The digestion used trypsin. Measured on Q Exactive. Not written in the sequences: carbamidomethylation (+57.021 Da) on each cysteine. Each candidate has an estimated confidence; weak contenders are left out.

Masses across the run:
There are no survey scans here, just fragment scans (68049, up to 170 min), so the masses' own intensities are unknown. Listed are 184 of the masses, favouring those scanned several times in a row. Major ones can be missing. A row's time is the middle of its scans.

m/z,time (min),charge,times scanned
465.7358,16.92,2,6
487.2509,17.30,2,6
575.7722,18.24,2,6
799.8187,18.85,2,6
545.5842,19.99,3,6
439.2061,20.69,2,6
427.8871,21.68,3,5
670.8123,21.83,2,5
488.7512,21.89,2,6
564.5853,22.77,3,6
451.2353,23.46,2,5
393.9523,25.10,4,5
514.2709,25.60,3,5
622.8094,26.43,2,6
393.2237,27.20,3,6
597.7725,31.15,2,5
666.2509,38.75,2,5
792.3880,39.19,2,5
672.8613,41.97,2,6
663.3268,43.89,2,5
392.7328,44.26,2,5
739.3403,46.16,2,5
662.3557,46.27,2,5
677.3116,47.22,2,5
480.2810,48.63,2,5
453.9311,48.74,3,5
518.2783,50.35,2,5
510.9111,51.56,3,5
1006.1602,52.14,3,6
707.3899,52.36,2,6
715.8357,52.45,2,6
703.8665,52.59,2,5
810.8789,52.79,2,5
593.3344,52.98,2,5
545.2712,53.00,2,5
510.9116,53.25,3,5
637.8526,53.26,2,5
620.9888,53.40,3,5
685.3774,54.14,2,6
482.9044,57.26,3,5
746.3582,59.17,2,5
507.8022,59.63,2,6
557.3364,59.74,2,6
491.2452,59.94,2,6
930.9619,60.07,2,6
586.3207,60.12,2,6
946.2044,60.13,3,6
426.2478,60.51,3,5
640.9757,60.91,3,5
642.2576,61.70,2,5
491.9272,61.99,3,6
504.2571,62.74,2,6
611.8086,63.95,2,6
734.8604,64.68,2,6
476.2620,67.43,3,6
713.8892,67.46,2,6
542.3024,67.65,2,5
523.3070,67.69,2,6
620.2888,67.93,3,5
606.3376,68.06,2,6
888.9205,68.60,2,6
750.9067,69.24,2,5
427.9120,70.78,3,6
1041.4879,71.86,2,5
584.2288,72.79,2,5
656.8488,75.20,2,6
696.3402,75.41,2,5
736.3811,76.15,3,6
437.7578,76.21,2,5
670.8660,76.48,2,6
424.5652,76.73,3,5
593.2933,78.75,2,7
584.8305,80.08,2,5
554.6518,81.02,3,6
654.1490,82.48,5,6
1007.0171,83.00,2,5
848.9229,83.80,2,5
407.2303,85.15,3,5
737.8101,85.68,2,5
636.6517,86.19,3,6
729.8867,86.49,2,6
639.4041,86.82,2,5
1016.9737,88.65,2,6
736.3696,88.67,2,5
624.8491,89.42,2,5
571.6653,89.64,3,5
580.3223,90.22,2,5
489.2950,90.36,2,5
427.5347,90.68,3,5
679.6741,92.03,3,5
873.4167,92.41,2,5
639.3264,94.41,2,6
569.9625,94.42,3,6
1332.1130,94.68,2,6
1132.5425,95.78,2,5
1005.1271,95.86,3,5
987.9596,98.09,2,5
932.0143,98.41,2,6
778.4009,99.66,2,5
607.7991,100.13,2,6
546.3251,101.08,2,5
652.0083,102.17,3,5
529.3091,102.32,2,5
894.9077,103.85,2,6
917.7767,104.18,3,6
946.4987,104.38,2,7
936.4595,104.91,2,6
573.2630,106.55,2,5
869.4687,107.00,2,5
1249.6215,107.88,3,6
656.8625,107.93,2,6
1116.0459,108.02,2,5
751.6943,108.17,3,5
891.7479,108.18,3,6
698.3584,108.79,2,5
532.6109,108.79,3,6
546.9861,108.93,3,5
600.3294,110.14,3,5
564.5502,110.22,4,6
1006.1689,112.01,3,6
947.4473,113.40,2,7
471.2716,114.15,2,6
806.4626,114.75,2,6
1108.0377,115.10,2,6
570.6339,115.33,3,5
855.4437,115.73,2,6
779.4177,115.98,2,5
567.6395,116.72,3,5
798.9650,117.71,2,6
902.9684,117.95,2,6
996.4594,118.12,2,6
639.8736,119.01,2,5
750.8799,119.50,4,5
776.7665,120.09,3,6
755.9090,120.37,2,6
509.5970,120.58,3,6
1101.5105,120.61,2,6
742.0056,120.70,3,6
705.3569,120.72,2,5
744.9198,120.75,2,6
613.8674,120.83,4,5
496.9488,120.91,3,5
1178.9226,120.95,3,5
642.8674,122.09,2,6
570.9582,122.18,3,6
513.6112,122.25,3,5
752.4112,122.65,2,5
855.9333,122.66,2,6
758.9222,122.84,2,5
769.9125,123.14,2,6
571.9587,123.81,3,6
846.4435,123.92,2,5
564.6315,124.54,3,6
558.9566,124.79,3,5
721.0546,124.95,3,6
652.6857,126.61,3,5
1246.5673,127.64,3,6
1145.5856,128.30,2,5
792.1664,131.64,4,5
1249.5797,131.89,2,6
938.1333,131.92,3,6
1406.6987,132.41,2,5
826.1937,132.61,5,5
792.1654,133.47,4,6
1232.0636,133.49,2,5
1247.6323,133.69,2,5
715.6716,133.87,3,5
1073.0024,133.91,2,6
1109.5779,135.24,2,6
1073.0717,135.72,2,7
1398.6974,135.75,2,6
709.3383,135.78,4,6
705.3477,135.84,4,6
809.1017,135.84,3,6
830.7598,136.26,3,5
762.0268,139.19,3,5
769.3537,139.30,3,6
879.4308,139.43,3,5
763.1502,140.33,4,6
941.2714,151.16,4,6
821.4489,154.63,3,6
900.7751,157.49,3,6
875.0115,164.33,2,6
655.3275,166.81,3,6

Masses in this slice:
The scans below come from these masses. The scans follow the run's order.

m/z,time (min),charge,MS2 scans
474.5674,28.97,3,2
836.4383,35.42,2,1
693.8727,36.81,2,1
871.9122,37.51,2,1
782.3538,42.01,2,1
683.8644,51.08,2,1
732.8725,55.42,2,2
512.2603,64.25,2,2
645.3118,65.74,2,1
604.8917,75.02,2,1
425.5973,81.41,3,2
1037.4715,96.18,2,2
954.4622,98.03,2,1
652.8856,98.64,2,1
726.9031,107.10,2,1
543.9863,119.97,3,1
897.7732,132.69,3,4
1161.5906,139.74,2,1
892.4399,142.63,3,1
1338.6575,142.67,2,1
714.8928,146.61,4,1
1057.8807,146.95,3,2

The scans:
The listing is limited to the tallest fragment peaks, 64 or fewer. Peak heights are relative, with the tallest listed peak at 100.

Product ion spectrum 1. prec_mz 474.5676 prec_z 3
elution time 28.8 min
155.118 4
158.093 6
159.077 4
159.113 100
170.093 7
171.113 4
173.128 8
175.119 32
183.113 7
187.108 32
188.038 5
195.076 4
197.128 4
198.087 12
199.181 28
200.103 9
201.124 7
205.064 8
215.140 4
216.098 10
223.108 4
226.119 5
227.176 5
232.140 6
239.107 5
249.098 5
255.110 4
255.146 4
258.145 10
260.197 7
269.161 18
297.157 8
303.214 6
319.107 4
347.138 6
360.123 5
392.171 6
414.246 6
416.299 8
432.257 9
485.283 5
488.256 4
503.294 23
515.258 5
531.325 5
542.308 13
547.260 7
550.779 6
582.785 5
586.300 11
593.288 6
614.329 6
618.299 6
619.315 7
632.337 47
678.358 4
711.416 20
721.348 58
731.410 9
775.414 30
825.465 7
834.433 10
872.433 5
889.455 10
Peptide candidates:
- SVAAGM[Oxidation]NPM[Oxidation]DLKR - 99%
Peaks accounted for: 159.113 is a2; 187.108 is b2; 175.119 is y1; 775.414 is y6; 711.416 is y6-CH4SO; 586.300 is y11-CH4SO 2+; 889.455 is y7; 258.145 is b3; 200.103 is internal AAG; 416.299 is y3; 547.260 is y9 2+; 618.299 is y11 2+; 303.214 is y2; 550.779 is y10-CH4SO 2+; 347.138 is internal AAGM[Oxidation]; 158.093 is y1-NH3; 872.433 is y7-NH3; 515.258 is y9-CH4SO 2+; 531.325 is y4; 360.123 is internal PM[Oxidation]D; 582.785 is y10 2+; 319.107 is internal GM[Oxidation]N; 678.358 is y5

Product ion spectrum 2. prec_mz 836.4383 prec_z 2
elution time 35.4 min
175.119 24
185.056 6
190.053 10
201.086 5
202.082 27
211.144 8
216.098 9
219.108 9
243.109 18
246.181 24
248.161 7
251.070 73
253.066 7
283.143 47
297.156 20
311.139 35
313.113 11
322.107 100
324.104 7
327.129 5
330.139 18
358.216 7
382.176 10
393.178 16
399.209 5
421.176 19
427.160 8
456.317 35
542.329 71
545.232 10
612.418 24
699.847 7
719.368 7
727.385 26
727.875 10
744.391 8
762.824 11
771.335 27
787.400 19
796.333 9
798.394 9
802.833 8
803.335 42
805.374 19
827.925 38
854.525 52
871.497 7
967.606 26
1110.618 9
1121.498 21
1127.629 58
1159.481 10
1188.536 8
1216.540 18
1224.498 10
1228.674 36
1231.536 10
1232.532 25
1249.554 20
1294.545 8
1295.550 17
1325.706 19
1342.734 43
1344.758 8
Peptide candidates:
- SNQNTCINQRPLVK - 99%
Peaks accounted for: 1127.629 is y9; 854.525 is y7; 1342.734 is y11; 827.925 is precursor-NH3 2+; 1228.674 is y10; 456.317 is y4; 202.082 is b2; 967.606 is y8; 727.385 is y12-NH3 2+; 612.418 is y5; 246.181 is y2; 1325.706 is y11-NH3; 330.139 is b3; 1216.540 is b10; 313.113 is b3-NH3; 545.232 is b5; 1110.618 is y9-NH3; 427.160 is b4-NH3; 185.056 is b2-NH3; 399.209 is internal NQR

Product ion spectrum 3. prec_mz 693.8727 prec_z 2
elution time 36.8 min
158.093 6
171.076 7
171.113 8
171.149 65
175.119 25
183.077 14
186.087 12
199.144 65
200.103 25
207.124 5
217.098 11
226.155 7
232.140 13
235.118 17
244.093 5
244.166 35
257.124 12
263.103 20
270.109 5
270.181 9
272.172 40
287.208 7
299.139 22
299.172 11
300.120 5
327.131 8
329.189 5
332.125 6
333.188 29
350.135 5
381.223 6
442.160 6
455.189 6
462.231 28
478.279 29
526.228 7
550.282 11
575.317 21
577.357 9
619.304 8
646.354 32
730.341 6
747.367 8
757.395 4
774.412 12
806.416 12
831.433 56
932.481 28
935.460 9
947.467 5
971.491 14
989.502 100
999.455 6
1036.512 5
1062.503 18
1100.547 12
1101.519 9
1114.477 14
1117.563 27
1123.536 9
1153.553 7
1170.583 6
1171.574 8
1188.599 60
Peptide candidates:
- VVAQGTGQALETGR - 99%
Peaks accounted for: 989.502 is y10; 199.144 is b2; 171.149 is a2; 1188.599 is y12; 831.433 is y8; 646.354 is y6; 333.188 is y3; 462.231 is y4; 932.481 is y9; 1117.563 is y11; 175.119 is y1; 200.103 is internal AQ; 575.317 is y5; 971.491 is y10-H2O; 232.140 is y2; 257.124 is internal AQG; 774.412 is y7; 186.087 is internal QG; 299.172 is internal VAQ; 550.282 is y11-H2O 2+; 270.181 is b3; 1171.574 is y12-NH3; 171.113 is internal VA; 158.093 is y1-NH3; 1170.583 is y12-H2O

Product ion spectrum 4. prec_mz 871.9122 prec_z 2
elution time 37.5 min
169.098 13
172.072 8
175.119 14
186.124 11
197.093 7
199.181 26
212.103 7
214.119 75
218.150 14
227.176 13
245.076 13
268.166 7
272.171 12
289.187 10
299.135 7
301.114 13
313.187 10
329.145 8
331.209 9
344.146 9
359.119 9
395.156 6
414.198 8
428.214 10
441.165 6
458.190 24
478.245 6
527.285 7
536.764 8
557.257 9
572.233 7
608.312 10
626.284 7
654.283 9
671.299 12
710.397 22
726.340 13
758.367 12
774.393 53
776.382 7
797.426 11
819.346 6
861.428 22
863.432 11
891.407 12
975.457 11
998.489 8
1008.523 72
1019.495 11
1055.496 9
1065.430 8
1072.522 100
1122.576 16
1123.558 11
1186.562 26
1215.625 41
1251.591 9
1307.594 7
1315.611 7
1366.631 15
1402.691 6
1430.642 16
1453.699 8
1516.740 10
Peptide candidates:
- VNVDENPNSPAQM[Oxidation]GVR - 99%
Peaks accounted for: 1072.522 is y10; 214.119 is b2; 1008.523 is y10-CH4SO; 774.393 is y7; 1186.562 is y11; 458.190 is internal NVDE; 710.397 is y7-CH4SO; 861.428 is y8; 1430.642 is y13; 1366.631 is y13-CH4SO; 175.119 is y1; 169.098 is internal PA; 245.076 is internal DE; 671.299 is b6; 797.426 is y8-CH4SO; 186.124 is a2; 313.187 is b3; 428.214 is b4; 1055.496 is y10-NH3; 557.257 is b5; 359.119 is internal DEN; 331.209 is y3; 344.146 is internal VDE; 536.764 is y10 2+; 329.145 is internal NVD; 197.093 is b2-NH3; 1315.611 is y12; 212.103 is internal NP; 299.135 is internal PNS; 478.245 is y4

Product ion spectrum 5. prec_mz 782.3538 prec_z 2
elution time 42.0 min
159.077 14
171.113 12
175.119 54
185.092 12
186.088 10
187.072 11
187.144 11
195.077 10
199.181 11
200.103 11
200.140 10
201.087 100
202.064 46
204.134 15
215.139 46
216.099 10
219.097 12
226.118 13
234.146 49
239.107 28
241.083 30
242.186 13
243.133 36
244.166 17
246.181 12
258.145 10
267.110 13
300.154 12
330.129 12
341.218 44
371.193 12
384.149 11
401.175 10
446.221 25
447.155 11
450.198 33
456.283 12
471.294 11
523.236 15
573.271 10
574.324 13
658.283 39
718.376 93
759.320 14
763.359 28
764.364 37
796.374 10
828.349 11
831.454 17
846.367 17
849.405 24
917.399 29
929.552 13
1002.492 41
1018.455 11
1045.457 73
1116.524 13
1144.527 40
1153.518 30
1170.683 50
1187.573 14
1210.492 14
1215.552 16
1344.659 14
Peptide candidates:
- REDAADTSAQVAEEA via the M+1 peak - 99%
Peaks accounted for: 201.087 is y2-H2O; 1045.457 is b10; 1144.527 is b11; 658.283 is b6; 450.198 is b9-H2O 2+; 917.399 is b9; 846.367 is b8; 1215.552 is b12; 523.236 is b10 2+; 759.320 is b7; 1187.573 is a12; 1116.524 is a11; 219.097 is y2; 300.154 is internal VAE; 330.129 is y3-H2O; 384.149 is b3-NH3; 828.349 is b8-H2O; 401.175 is b3

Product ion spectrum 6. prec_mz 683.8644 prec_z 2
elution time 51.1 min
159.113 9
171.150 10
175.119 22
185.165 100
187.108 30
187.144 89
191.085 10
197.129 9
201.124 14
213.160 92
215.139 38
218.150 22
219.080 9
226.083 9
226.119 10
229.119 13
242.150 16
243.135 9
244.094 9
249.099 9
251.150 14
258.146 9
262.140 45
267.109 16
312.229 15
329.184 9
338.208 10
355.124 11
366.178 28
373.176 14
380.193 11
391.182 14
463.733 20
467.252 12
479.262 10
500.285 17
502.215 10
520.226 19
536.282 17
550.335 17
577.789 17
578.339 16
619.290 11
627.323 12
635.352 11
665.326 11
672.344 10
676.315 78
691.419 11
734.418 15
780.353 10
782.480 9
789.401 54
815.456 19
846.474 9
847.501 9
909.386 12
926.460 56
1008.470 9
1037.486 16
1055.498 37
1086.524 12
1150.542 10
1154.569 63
Peptide candidates:
- IVVEHLGVEEDK - 99%
Peaks accounted for: 185.165 is a2; 213.160 is b2; 676.315 is y6; 1154.569 is y10; 926.460 is y8; 789.401 is y7; 262.140 is y2; 1055.498 is y9; 366.178 is internal VEH; 463.733 is y8 2+; 520.226 is y4; 577.789 is y10 2+; 1037.486 is y9-H2O; 267.109 is internal EH; 312.229 is b3; 373.176 is y3-H2O; 391.182 is y3; 201.124 is internal VE-CO; 251.150 is internal HL; 229.119 is internal VE; 627.323 is y11 2+; 380.193 is internal EHL; 691.419 is b6; 619.290 is y5; 479.262 is internal VEHL; 502.215 is y4-H2O; 249.099 is internal EH-H2O; 847.501 is b8

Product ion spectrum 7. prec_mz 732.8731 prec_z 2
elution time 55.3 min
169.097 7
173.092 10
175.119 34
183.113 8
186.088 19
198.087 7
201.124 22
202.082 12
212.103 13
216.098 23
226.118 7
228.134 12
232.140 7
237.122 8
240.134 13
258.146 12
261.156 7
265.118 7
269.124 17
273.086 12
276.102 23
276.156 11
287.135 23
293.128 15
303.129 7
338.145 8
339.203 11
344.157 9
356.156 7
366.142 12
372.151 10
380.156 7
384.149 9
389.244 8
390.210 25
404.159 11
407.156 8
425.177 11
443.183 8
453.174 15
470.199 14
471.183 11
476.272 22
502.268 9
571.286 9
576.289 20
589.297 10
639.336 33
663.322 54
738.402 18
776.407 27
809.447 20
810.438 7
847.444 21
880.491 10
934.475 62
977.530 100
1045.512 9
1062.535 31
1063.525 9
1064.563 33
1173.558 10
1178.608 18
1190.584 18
Peptide candidates:
- GGATNSPAAVYSIEK - 99%
Peaks accounted for: 977.530 is y9; 639.336 is y5; 1064.563 is y10; 287.135 is b4; 476.272 is y4; 809.447 is y7; 186.088 is b3; 738.402 is y6; 1178.608 is y11; 269.124 is b4-H2O; 470.199 is b6-H2O; 240.134 is internal PAA; 258.146 is y2-H2O; 276.156 is y2; 339.203 is internal PAAV; 471.183 is b6-NH3; 589.297 is internal PAAVYS; 384.149 is b5-NH3; 502.268 is internal PAAVY; 344.157 is internal GATN; 389.244 is y3; 303.129 is internal TNS
Probably mixed in: AGM[Oxidation]QQSAISWGTGR/2 at m/z 733.35, with 175.119 is y1; 232.140 is y2; 276.102 is b3; 390.210 is y4; 404.159 is b4; 576.289 is y5; 663.322 is y6; 776.407 is y7; 847.444 is y8; 934.475 is y9; 1062.535 is y10

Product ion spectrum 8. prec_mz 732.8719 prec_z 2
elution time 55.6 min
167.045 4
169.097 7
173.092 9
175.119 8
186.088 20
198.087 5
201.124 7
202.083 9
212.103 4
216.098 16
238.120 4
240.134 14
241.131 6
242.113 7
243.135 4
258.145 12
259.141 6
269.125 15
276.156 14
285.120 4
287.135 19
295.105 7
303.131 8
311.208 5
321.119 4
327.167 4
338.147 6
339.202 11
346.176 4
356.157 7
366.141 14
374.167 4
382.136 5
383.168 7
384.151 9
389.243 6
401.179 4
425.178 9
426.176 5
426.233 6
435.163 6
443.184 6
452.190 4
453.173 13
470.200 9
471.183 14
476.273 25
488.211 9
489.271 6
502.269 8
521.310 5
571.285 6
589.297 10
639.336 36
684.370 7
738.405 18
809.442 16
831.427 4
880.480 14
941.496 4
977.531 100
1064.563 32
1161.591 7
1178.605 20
The same precursor as scan 7 and at about the same time. The peaks in common include scan 7's y3, y4, y5, y6, y7, y9, y10 and y11.
Peptide candidates:
- GGATNSPAAVYSIEK - 99%
Peaks accounted for: 977.531 is y9; 639.336 is y5; 1064.563 is y10; 476.273 is y4; 1178.605 is y11; 186.088 is b3; 287.135 is b4; 738.405 is y6; 809.442 is y7; 216.098 is internal TN; 269.125 is b4-H2O; 276.156 is y2; 880.480 is y8; 240.134 is internal PAA; 471.183 is b6-NH3; 258.145 is y2-H2O; 339.202 is internal PAAV; 589.297 is internal PAAVYS; 202.083 is internal NS; 173.092 is internal AT; 488.211 is b6; 384.151 is b5-NH3; 470.200 is b6-H2O; 502.269 is internal PAAVY; 303.131 is internal TNS; 383.168 is b5-H2O; 169.097 is internal PA; 201.124 is internal SI; 1161.591 is y11-NH3; 389.243 is y3; 259.141 is a4; 489.271 is y9 2+; 198.087 is internal TN-H2O; 327.167 is internal SPAA; 374.167 is internal ATNS; 243.135 is internal IE; 401.179 is b5; 285.120 is internal TNS-H2O

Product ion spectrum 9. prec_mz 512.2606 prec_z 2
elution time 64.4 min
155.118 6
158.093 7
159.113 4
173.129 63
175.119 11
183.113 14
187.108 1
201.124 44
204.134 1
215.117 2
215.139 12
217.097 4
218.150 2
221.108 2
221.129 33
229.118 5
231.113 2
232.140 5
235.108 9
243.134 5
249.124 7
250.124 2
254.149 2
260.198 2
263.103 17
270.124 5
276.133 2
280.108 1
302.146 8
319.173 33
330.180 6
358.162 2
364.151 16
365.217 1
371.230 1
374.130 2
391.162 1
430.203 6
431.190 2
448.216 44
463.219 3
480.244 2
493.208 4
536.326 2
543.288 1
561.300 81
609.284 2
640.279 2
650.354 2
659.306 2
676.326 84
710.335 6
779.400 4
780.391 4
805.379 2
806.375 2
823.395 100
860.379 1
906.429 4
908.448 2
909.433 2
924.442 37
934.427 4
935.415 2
Peptide candidates:
- VTFDIESGR - 99%
Peaks accounted for: 823.395 is y7; 676.326 is y6; 561.300 is y5; 173.129 is a2; 201.124 is b2; 448.216 is y4; 924.442 is y8; 221.129 is internal TF-CO; 319.173 is y3; 263.103 is internal FD; 364.151 is internal TFD; 183.113 is b2-H2O; 215.139 is internal IE-CO; 175.119 is y1; 235.108 is internal FD-CO; 302.146 is y3-NH3; 249.124 is internal TF; 158.093 is y1-NH3; 430.203 is y4-H2O; 330.180 is b3-H2O; 232.140 is y2; 243.134 is internal IE; 229.118 is internal DI; 906.429 is y8-H2O; 463.219 is b4; 231.113 is internal TF-H2O; 659.306 is y6-NH3; 358.162 is internal DIE; 215.117 is y2-NH3; 806.375 is y7-NH3; 431.190 is y4-NH3; 805.379 is y7-H2O; 543.288 is y5-H2O

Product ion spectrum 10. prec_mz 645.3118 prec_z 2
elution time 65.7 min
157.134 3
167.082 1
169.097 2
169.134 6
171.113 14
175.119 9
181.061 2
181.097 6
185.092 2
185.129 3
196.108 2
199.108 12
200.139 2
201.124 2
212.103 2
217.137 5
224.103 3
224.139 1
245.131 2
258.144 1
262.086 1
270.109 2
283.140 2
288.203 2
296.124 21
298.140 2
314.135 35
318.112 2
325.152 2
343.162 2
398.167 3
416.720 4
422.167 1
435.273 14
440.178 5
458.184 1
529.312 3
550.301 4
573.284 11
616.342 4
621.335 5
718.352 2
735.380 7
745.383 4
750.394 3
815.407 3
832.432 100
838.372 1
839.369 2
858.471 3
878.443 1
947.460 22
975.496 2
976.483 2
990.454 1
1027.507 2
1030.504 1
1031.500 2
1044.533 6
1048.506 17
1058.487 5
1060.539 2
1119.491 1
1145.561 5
Peptide candidates:
- GSPTDPNADFLR - 99%
Peaks accounted for: 832.432 is y7; 314.135 is internal PTD; 947.460 is y8; 296.124 is internal PTD-H2O; 1048.506 is y9; 435.273 is y3; 171.113 is internal PT-CO; 199.108 is internal PT; 573.284 is y10 2+; 175.119 is y1; 735.380 is y6; 181.097 is internal PT-H2O; 621.335 is y5; 440.178 is b5-H2O; 1145.561 is y10; 416.720 is y7 2+; 550.301 is y4; 224.103 is b3-H2O; 815.407 is y7-NH3; 398.167 is internal DPNA; 212.103 is internal PN; 718.352 is y6-NH3; 343.162 is b4; 288.203 is y2; 1031.500 is y9-H2O isotope; 185.092 is internal SP; 283.140 is internal PNA; 325.152 is b4-H2O; 1030.504 is y9-H2O; 167.082 is internal SP-H2O

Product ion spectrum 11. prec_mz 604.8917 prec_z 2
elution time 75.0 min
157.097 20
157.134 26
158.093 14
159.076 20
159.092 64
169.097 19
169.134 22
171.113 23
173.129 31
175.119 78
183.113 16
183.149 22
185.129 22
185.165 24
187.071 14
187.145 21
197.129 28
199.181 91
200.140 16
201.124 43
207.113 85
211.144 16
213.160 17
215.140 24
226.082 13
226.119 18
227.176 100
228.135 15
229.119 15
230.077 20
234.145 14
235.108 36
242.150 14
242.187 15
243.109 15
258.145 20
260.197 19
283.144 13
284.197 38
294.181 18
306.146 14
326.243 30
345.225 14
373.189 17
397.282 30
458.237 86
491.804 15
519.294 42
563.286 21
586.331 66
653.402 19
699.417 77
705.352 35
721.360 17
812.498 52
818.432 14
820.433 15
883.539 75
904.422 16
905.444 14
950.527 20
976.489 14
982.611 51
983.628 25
Peptide candidates:
- LLGLISPVAGLR - 85%
- anything else - 15%
Peaks accounted for: 227.176 is b2; 199.181 is a2; 175.119 is y1; 699.417 is y7; 812.498 is y8; 982.611 is y10; 284.197 is b3; 397.282 is b4; 491.804 is y10 2+; 228.135 is internal VAG; 345.225 is y3; 242.150 is internal AGL; 158.093 is y1-NH3

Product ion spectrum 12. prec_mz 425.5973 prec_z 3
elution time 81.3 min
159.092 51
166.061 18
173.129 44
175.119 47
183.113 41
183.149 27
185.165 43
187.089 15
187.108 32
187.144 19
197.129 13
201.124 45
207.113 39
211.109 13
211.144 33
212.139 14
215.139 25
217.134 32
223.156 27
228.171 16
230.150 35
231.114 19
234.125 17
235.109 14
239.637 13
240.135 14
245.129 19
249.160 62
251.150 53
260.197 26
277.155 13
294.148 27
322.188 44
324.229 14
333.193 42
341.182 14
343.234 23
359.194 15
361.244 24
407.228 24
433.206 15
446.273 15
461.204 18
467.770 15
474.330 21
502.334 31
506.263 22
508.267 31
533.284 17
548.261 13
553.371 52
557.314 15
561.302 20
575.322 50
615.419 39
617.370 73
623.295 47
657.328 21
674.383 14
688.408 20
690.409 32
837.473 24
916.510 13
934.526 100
Peptide candidates:
- IVKPFSELTIK - 99%
Peaks accounted for: 934.526 is y8; 185.165 is a2; 211.144 is b4-NH3 2+; 690.409 is y6; 260.197 is y2; 837.473 is y7; 361.244 is y3; 343.234 is y3-H2O; 474.330 is y4; 461.204 is internal PFSE; 467.770 is y8 2+; 324.229 is b3-NH3; 916.510 is y8-H2O

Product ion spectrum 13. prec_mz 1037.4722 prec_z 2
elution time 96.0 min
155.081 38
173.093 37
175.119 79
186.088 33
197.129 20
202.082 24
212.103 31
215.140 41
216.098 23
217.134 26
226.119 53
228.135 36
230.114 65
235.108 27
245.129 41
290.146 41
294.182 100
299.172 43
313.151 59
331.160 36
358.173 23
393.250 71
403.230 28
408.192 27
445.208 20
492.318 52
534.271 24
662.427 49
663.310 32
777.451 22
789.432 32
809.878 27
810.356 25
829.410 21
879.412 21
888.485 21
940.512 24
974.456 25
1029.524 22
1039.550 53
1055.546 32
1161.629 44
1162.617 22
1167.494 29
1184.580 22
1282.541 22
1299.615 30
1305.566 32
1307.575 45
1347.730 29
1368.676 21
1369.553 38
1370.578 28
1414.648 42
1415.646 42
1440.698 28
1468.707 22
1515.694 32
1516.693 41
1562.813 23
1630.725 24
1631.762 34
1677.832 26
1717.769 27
Peptide candidates:
- ATANSNTDDEDYDGLVVFK - 99%
Peaks accounted for: 294.182 is y2; 393.250 is y3; 226.119 is b3-H2O; 492.318 is y4; 662.427 is y6; 1415.646 is y12 isotope; 1414.648 is y12; 1516.693 is y13 isotope; 155.081 is b2-H2O; 173.093 is b2; 1515.694 is y13; 1055.546 is y9; 1299.615 is y11; 940.512 is y8; 358.173 is b4; 777.451 is y7; 1184.580 is y10; 445.208 is b5

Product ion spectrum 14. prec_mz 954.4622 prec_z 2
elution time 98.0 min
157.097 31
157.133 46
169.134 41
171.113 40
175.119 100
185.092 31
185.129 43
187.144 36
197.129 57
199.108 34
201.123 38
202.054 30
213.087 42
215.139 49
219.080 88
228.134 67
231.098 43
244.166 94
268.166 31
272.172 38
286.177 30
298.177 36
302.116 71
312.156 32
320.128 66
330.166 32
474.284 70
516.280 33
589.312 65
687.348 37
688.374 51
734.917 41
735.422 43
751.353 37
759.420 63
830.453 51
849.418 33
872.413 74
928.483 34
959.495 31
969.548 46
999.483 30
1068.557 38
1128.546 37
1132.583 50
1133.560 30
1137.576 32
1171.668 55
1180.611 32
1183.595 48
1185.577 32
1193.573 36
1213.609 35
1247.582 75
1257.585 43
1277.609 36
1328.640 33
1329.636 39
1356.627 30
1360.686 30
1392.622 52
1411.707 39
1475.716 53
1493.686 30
Peptide candidates:
- ALTETDGNM[Oxidation]EAAVDWLR - 90%
Peaks accounted for: 175.119 is y1; 474.284 is y3; 589.312 is y4; 759.420 is y6; 1392.622 is y12; 688.374 is y5; 830.453 is y7; 157.133 is a2; 185.129 is b2; 1277.609 is y11; 959.495 is y8; 268.166 is b3-H2O; 286.177 is b3; 1493.686 is y13

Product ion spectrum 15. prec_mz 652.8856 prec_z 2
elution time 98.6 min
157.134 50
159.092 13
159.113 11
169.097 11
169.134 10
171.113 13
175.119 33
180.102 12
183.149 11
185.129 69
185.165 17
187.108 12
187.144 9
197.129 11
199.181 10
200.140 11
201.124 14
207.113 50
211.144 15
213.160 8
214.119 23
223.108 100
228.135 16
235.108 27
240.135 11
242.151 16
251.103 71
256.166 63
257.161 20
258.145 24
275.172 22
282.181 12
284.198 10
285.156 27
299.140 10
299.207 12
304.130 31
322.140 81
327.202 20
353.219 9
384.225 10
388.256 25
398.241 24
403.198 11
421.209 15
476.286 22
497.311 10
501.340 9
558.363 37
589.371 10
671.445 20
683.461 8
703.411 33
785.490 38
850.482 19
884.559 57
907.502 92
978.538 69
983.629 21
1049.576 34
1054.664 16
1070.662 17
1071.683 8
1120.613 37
Peptide candidates:
- AYSVVNLGLIQK - 99%
Peaks accounted for: 322.140 is b3; 884.559 is y8; 207.113 is a2; 785.490 is y7; 558.363 is y5; 304.130 is b3-H2O; 235.108 is b2; 285.156 is internal NLG; 388.256 is y3; 258.145 is y2-NH3; 398.241 is internal NLGL; 275.172 is y2; 983.629 is y9; 257.161 is y2-H2O; 327.202 is internal VNL; 671.445 is y6; 1070.662 is y10; 421.209 is b4; 403.198 is b4-H2O; 384.225 is internal VNLG; 284.198 is internal LGL; 501.340 is y4

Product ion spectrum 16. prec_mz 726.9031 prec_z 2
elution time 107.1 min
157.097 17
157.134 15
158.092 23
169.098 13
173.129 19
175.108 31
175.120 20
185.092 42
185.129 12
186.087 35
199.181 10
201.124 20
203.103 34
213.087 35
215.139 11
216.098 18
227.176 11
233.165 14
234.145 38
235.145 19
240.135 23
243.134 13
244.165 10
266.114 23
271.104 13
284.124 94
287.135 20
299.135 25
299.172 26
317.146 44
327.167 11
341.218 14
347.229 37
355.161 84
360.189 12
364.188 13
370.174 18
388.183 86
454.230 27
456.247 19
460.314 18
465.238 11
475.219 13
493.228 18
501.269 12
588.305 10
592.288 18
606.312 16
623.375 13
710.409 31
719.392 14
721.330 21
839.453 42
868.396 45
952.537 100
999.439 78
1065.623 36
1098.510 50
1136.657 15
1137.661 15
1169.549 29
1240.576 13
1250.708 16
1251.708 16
Peptide candidates:
- TTNAILESYLLSK - 99%
Peaks accounted for: 952.537 is y8; 388.183 is b4; 317.146 is b3; 839.453 is y7; 185.092 is b2-H2O; 234.145 is y2; 347.229 is y3; 1065.623 is y9; 203.103 is b2; 175.108 is a2; 710.409 is y6; 299.172 is internal NAI; 299.135 is b3-H2O; 287.135 is internal TNA; 460.314 is y4; 370.174 is b4-H2O; 493.228 is internal LESY; 1250.708 is y11; 1251.708 is y11 isotope; 1137.661 is y10 isotope; 1136.657 is y10; 364.188 is internal SYL; 623.375 is y5; 501.269 is b5; 360.189 is a4

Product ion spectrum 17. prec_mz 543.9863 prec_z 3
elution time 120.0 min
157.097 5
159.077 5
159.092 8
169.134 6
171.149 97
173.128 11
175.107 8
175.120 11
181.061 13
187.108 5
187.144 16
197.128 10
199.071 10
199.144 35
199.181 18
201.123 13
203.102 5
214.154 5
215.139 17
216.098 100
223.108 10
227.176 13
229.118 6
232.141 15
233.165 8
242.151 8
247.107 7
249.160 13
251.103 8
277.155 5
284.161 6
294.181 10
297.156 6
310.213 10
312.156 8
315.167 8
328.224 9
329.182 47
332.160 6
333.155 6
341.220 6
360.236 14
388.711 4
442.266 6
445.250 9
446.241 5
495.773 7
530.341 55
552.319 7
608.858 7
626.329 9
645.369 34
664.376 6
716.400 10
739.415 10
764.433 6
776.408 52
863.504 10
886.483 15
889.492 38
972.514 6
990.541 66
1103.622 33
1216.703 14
Peptide candidates:
- VVSQLLTLMDGLKGR - 99%
Peaks accounted for: 216.098 is internal SQ; 171.149 is a2; 990.541 is y9; 530.341 is y5; 776.408 is y7; 329.182 is internal SQL; 889.492 is y8; 199.144 is b2; 645.369 is y6; 1103.622 is y10; 199.181 is internal LL-CO; 215.139 is internal LT; 187.144 is internal LT-CO; 232.141 is y2; 360.236 is y3; 1216.703 is y11; 227.176 is internal LL; 175.120 is y1; 716.400 is y13 2+; 310.213 is internal LLT-H2O; 197.128 is internal LT-H2O; 445.250 is y8 2+; 328.224 is internal LLT; 242.151 is internal QL; 315.167 is internal VSQ; 495.773 is y9 2+; 552.319 is y10 2+; 608.858 is y11 2+; 442.266 is internal SQLL; 664.376 is y12-NH3 2+; 297.156 is internal VSQ-H2O; 187.108 is internal VS; 214.154 is internal QL-CO; 388.711 is y7 2+

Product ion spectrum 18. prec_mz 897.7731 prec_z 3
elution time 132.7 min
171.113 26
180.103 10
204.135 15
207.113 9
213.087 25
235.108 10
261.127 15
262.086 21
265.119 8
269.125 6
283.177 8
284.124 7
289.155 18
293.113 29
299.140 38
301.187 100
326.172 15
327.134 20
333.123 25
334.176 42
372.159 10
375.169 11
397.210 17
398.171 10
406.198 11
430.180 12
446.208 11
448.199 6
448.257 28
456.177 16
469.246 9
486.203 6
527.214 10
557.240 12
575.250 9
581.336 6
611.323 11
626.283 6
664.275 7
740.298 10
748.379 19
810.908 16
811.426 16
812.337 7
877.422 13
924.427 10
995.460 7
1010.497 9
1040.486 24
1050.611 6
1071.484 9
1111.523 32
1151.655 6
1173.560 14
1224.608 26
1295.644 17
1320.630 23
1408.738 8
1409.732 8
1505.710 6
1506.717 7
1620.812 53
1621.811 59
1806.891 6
Peptide candidates:
- VAYYELM[Oxidation]NAPDLALAYEHYFPGK - 99%
Peaks accounted for: 301.187 is y3; 1621.811 is y14 isotope; 1620.812 is y14; 334.176 is b3; 299.140 is internal YY-CO; 1111.523 is y9; 293.113 is internal YE; 448.257 is y4; 171.113 is b2; 1224.608 is y10; 333.123 is internal M[Oxidation]NA; 213.087 is internal PD; 1040.486 is y8; 262.086 is internal M[Oxidation]N; 327.134 is internal YY; 748.379 is y6; 1295.644 is y11; 397.210 is internal APDL; 456.177 is internal YYE; 810.908 is y14 2+; 326.172 is internal PDL; 204.135 is y2; 261.127 is internal LM[Oxidation]; 877.422 is y7; 406.198 is internal YEL; 611.323 is y5; 375.169 is internal LM[Oxidation]N; 446.208 is internal LM[Oxidation]NA; 527.214 is internal AYYE; 235.108 is internal AY; 398.171 is internal AYY; 1071.484 is b9; 207.113 is internal AY-CO; 265.119 is internal YE-CO; 1409.732 is y12 isotope; 283.177 is y3-H2O; 1408.738 is y12; 284.124 is internal APD; 1506.717 is y13-NH3; 626.283 is b5; 448.199 is internal HYF

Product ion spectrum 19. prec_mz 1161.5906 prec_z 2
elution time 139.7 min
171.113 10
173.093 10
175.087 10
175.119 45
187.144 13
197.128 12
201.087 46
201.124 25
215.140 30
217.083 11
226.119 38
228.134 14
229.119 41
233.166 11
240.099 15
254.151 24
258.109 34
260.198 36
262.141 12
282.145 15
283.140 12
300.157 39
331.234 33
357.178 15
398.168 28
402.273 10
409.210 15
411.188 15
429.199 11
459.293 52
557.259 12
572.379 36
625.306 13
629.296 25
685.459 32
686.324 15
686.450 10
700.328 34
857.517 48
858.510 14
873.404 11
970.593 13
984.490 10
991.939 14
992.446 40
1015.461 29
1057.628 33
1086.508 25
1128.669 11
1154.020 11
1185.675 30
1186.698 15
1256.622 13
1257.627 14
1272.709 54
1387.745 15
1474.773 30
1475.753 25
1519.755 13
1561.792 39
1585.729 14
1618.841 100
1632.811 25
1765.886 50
Peptide candidates:
- EAVEQFGSSDSGASLGDILGAALK - 99%
Peaks accounted for: 1618.841 is y18; 1272.709 is y14; 459.293 is y5; 1765.886 is y19; 857.517 is y9; 201.087 is b2; 229.119 is internal VE; 300.157 is b3; 1561.792 is y17; 260.198 is y2; 572.379 is y6; 258.109 is internal EQ; 1057.628 is y11; 331.234 is y3; 685.459 is y7; 1474.773 is y16; 1185.675 is y13; 201.124 is internal SL; 357.178 is internal VEQ; 240.099 is internal EQ-H2O; 411.188 is b4-H2O; 282.145 is b3-H2O; 686.324 is b6-H2O; 1387.745 is y15; 970.593 is y10; 557.259 is b5; 1128.669 is y12; 429.199 is b4; 173.093 is a2; 402.273 is y4; 171.113 is internal AV

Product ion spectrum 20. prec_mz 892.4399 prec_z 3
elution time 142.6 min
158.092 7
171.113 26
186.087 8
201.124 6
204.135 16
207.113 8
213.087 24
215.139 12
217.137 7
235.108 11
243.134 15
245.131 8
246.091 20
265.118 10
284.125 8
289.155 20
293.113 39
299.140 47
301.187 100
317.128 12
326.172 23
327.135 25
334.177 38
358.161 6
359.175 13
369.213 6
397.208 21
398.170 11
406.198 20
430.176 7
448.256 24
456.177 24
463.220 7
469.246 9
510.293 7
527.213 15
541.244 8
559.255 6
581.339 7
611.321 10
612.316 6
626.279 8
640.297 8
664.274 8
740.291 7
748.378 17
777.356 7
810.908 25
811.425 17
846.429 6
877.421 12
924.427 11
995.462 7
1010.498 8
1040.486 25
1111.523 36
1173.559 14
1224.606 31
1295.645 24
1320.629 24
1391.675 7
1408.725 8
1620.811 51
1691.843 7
Compared with scan 18, the neutral mass is about 16.00 Da lighter. The peaks in common include that scan's y7, y8, y9, y10, y11, y12, y14 and y14 2+.
Peptide candidates:
- VAYYELMNAPDLALAYEHYFPGK - 99%
Peaks accounted for: 301.187 is y3; 1620.811 is y14; 299.140 is internal YY-CO; 293.113 is internal YE; 334.177 is b3; 1111.523 is y9; 1224.606 is y10; 171.113 is b2; 810.908 is y14 2+; 1040.486 is y8; 327.135 is internal YY; 448.256 is y4; 213.087 is internal PD; 456.177 is internal YYE; 1295.645 is y11; 326.172 is internal PDL; 397.208 is internal APDL; 246.091 is internal MN; 406.198 is internal YEL; 748.378 is y6; 204.135 is y2; 243.134 is internal EL; 527.213 is internal AYYE; 359.175 is internal LMN; 877.421 is y7; 317.128 is internal MNA; 215.139 is internal EL-CO; 398.170 is internal AYY; 235.108 is internal AY; 265.118 is internal YE-CO; 611.321 is y5; 1408.725 is y12; 186.087 is internal NA; 284.125 is internal APD; 626.279 is b5; 245.131 is internal LM; 207.113 is internal AY-CO; 217.137 is internal LM-CO; 510.293 is internal PDLAL; 158.092 is internal NA-CO; 1691.843 is y15; 430.176 is internal YEH; 846.429 is y15 2+

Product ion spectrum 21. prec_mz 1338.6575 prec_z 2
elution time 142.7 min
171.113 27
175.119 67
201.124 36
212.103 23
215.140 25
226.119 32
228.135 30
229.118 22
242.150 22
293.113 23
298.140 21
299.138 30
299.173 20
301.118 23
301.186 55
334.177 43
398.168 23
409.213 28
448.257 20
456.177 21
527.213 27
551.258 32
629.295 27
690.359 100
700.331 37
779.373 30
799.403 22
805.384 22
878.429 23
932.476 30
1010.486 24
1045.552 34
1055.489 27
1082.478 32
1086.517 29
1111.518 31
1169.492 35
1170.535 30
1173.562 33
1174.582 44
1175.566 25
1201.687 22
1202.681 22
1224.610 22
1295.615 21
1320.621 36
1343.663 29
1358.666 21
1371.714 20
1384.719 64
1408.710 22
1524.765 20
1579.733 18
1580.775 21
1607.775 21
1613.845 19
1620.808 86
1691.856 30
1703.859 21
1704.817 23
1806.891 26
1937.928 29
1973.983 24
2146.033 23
Peptide candidates:
- VAYYELMNAPDLALAYEHYFPGK via the M+1 peak - 85%
- VAYYELMN[Deamidated]APDLALAYEHYFPGK - 5%
The 1 Da shift has two readings: isotope or deamidation.
Fragments explained for the leading candidate: 1620.808 is y14; 301.186 is y3; 334.177 is b3; 1111.518 is y9; 1691.856 is y15; 171.113 is b2; 1055.489 is b9; 1224.610 is y10; 1408.710 is y12; 448.257 is y4

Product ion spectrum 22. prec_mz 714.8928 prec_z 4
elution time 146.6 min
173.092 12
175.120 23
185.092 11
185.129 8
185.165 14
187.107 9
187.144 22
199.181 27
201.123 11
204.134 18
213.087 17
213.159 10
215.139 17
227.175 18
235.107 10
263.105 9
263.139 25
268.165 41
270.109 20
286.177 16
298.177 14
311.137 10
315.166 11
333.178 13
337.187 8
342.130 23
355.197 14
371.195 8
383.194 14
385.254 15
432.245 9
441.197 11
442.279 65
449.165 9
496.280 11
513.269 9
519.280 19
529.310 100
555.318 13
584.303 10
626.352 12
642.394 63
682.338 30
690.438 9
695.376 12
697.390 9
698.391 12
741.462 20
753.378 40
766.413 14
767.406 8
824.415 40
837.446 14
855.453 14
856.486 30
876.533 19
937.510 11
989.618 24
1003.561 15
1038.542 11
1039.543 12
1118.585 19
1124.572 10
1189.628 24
Peptide candidates:
- IIEQAAASAPDGIITTLADFDVLSGPIR via the M+2 peak - 99%
Peaks accounted for: 529.310 is y5; 442.279 is y4; 642.394 is y6; 268.165 is internal GPI; 856.486 is y8; 199.181 is a2; 1189.628 is y11; 175.120 is y1; 187.144 is internal IT-CO; 741.462 is y7; 270.109 is internal PDG; 1118.585 is y10; 227.175 is b2; 215.139 is internal IT; 213.087 is internal PD; 286.177 is internal TLA; 1003.561 is y9; 385.254 is y3; 383.194 is internal PDGI; 766.413 is b8-H2O; 355.197 is internal LSGP; 185.165 is internal VL-CO; 855.453 is b9; 837.446 is b9-H2O; 555.318 is b5; 698.391 is b7 isotope; 626.352 is b6; 185.092 is internal PD-CO; 201.123 is internal LS; 496.280 is internal PDGII; 1124.572 is b12; 213.159 is internal VL; 235.107 is internal DF-CO; 697.390 is b7; 449.165 is internal ADFD; 263.105 is internal DF; 371.195 is internal IEQ; 185.129 is internal LA

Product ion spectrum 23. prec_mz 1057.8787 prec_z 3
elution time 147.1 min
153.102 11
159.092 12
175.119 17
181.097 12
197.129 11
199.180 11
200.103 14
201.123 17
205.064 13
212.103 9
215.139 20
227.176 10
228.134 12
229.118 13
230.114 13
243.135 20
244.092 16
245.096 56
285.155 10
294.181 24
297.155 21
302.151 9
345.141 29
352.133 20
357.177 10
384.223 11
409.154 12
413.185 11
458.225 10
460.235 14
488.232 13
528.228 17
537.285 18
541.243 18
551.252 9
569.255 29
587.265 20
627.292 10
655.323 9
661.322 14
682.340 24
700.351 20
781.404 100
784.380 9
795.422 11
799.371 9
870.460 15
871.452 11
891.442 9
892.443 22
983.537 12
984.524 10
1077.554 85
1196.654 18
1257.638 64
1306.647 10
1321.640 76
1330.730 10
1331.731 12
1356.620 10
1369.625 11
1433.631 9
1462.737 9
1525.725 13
Peptide candidates:
- ELTQDILGLNVIGFMGFPM[Oxidation]PAQPFGWFK via the M+2 peak - 90%
Peaks accounted for: 781.404 is y6; 1077.554 is y9; 1321.640 is y11; 1257.638 is y11-CH4SO; 245.096 is internal PM[Oxidation]; 345.141 is internal TQD; 569.255 is b5-H2O; 682.340 is b6-H2O; 294.181 is y2; 892.443 is y7-NH3; 297.155 is internal PAQ; 700.351 is b6; 243.135 is b2; 215.139 is a2; 587.265 is b5; 541.243 is internal PM[Oxidation]PAQ; 1196.654 is b11; 537.285 is y4; 201.123 is internal DI-CO; 244.092 is internal QD; 870.460 is b8; 661.322 is y11 2+; 200.103 is internal AQ; 230.114 is internal TQ; 1525.725 is y13; 488.232 is internal PFGW; 229.118 is internal DI; 983.537 is b9; 228.134 is internal LN; 159.092 is imm. W; 384.223 is internal GLNV; 795.422 is b7-H2O; 413.185 is internal PM[Oxidation]PA; 199.180 is internal IL-CO; 227.176 is internal IL; 357.177 is internal QDI; 458.225 is internal LTQD; 285.155 is internal GLN; 302.151 is internal GFP; 212.103 is internal TQ-H2O

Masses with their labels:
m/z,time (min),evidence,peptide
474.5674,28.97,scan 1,SVAAGM[Oxidation]NPM[Oxidation]DLKR
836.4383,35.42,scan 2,SNQNTCINQRPLVK
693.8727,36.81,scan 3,VVAQGTGQALETGR
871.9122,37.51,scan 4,VNVDENPNSPAQM[Oxidation]GVR
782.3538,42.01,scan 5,REDAADTSAQVAEEA via the M+1 peak
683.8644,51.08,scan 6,IVVEHLGVEEDK
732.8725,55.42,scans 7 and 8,GGATNSPAAVYSIEK
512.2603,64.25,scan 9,VTFDIESGR
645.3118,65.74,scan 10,GSPTDPNADFLR
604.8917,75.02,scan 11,LLGLISPVAGLR
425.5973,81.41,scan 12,IVKPFSELTIK
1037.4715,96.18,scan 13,ATANSNTDDEDYDGLVVFK
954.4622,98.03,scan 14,ALTETDGNM[Oxidation]EAAVDWLR
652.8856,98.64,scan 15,AYSVVNLGLIQK
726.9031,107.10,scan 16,TTNAILESYLLSK
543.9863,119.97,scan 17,VVSQLLTLMDGLKGR
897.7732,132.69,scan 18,VAYYELM[Oxidation]NAPDLALAYEHYFPGK
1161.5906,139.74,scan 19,EAVEQFGSSDSGASLGDILGAALK
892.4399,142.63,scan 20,VAYYELMNAPDLALAYEHYFPGK
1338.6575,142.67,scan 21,VAYYELMNAPDLALAYEHYFPGK via the M+1 peak
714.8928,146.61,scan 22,IIEQAAASAPDGIITTLADFDVLSGPIR via the M+2 peak
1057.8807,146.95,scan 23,ELTQDILGLNVIGFMGFPM[Oxidation]PAQPFGWFK via the M+2 peak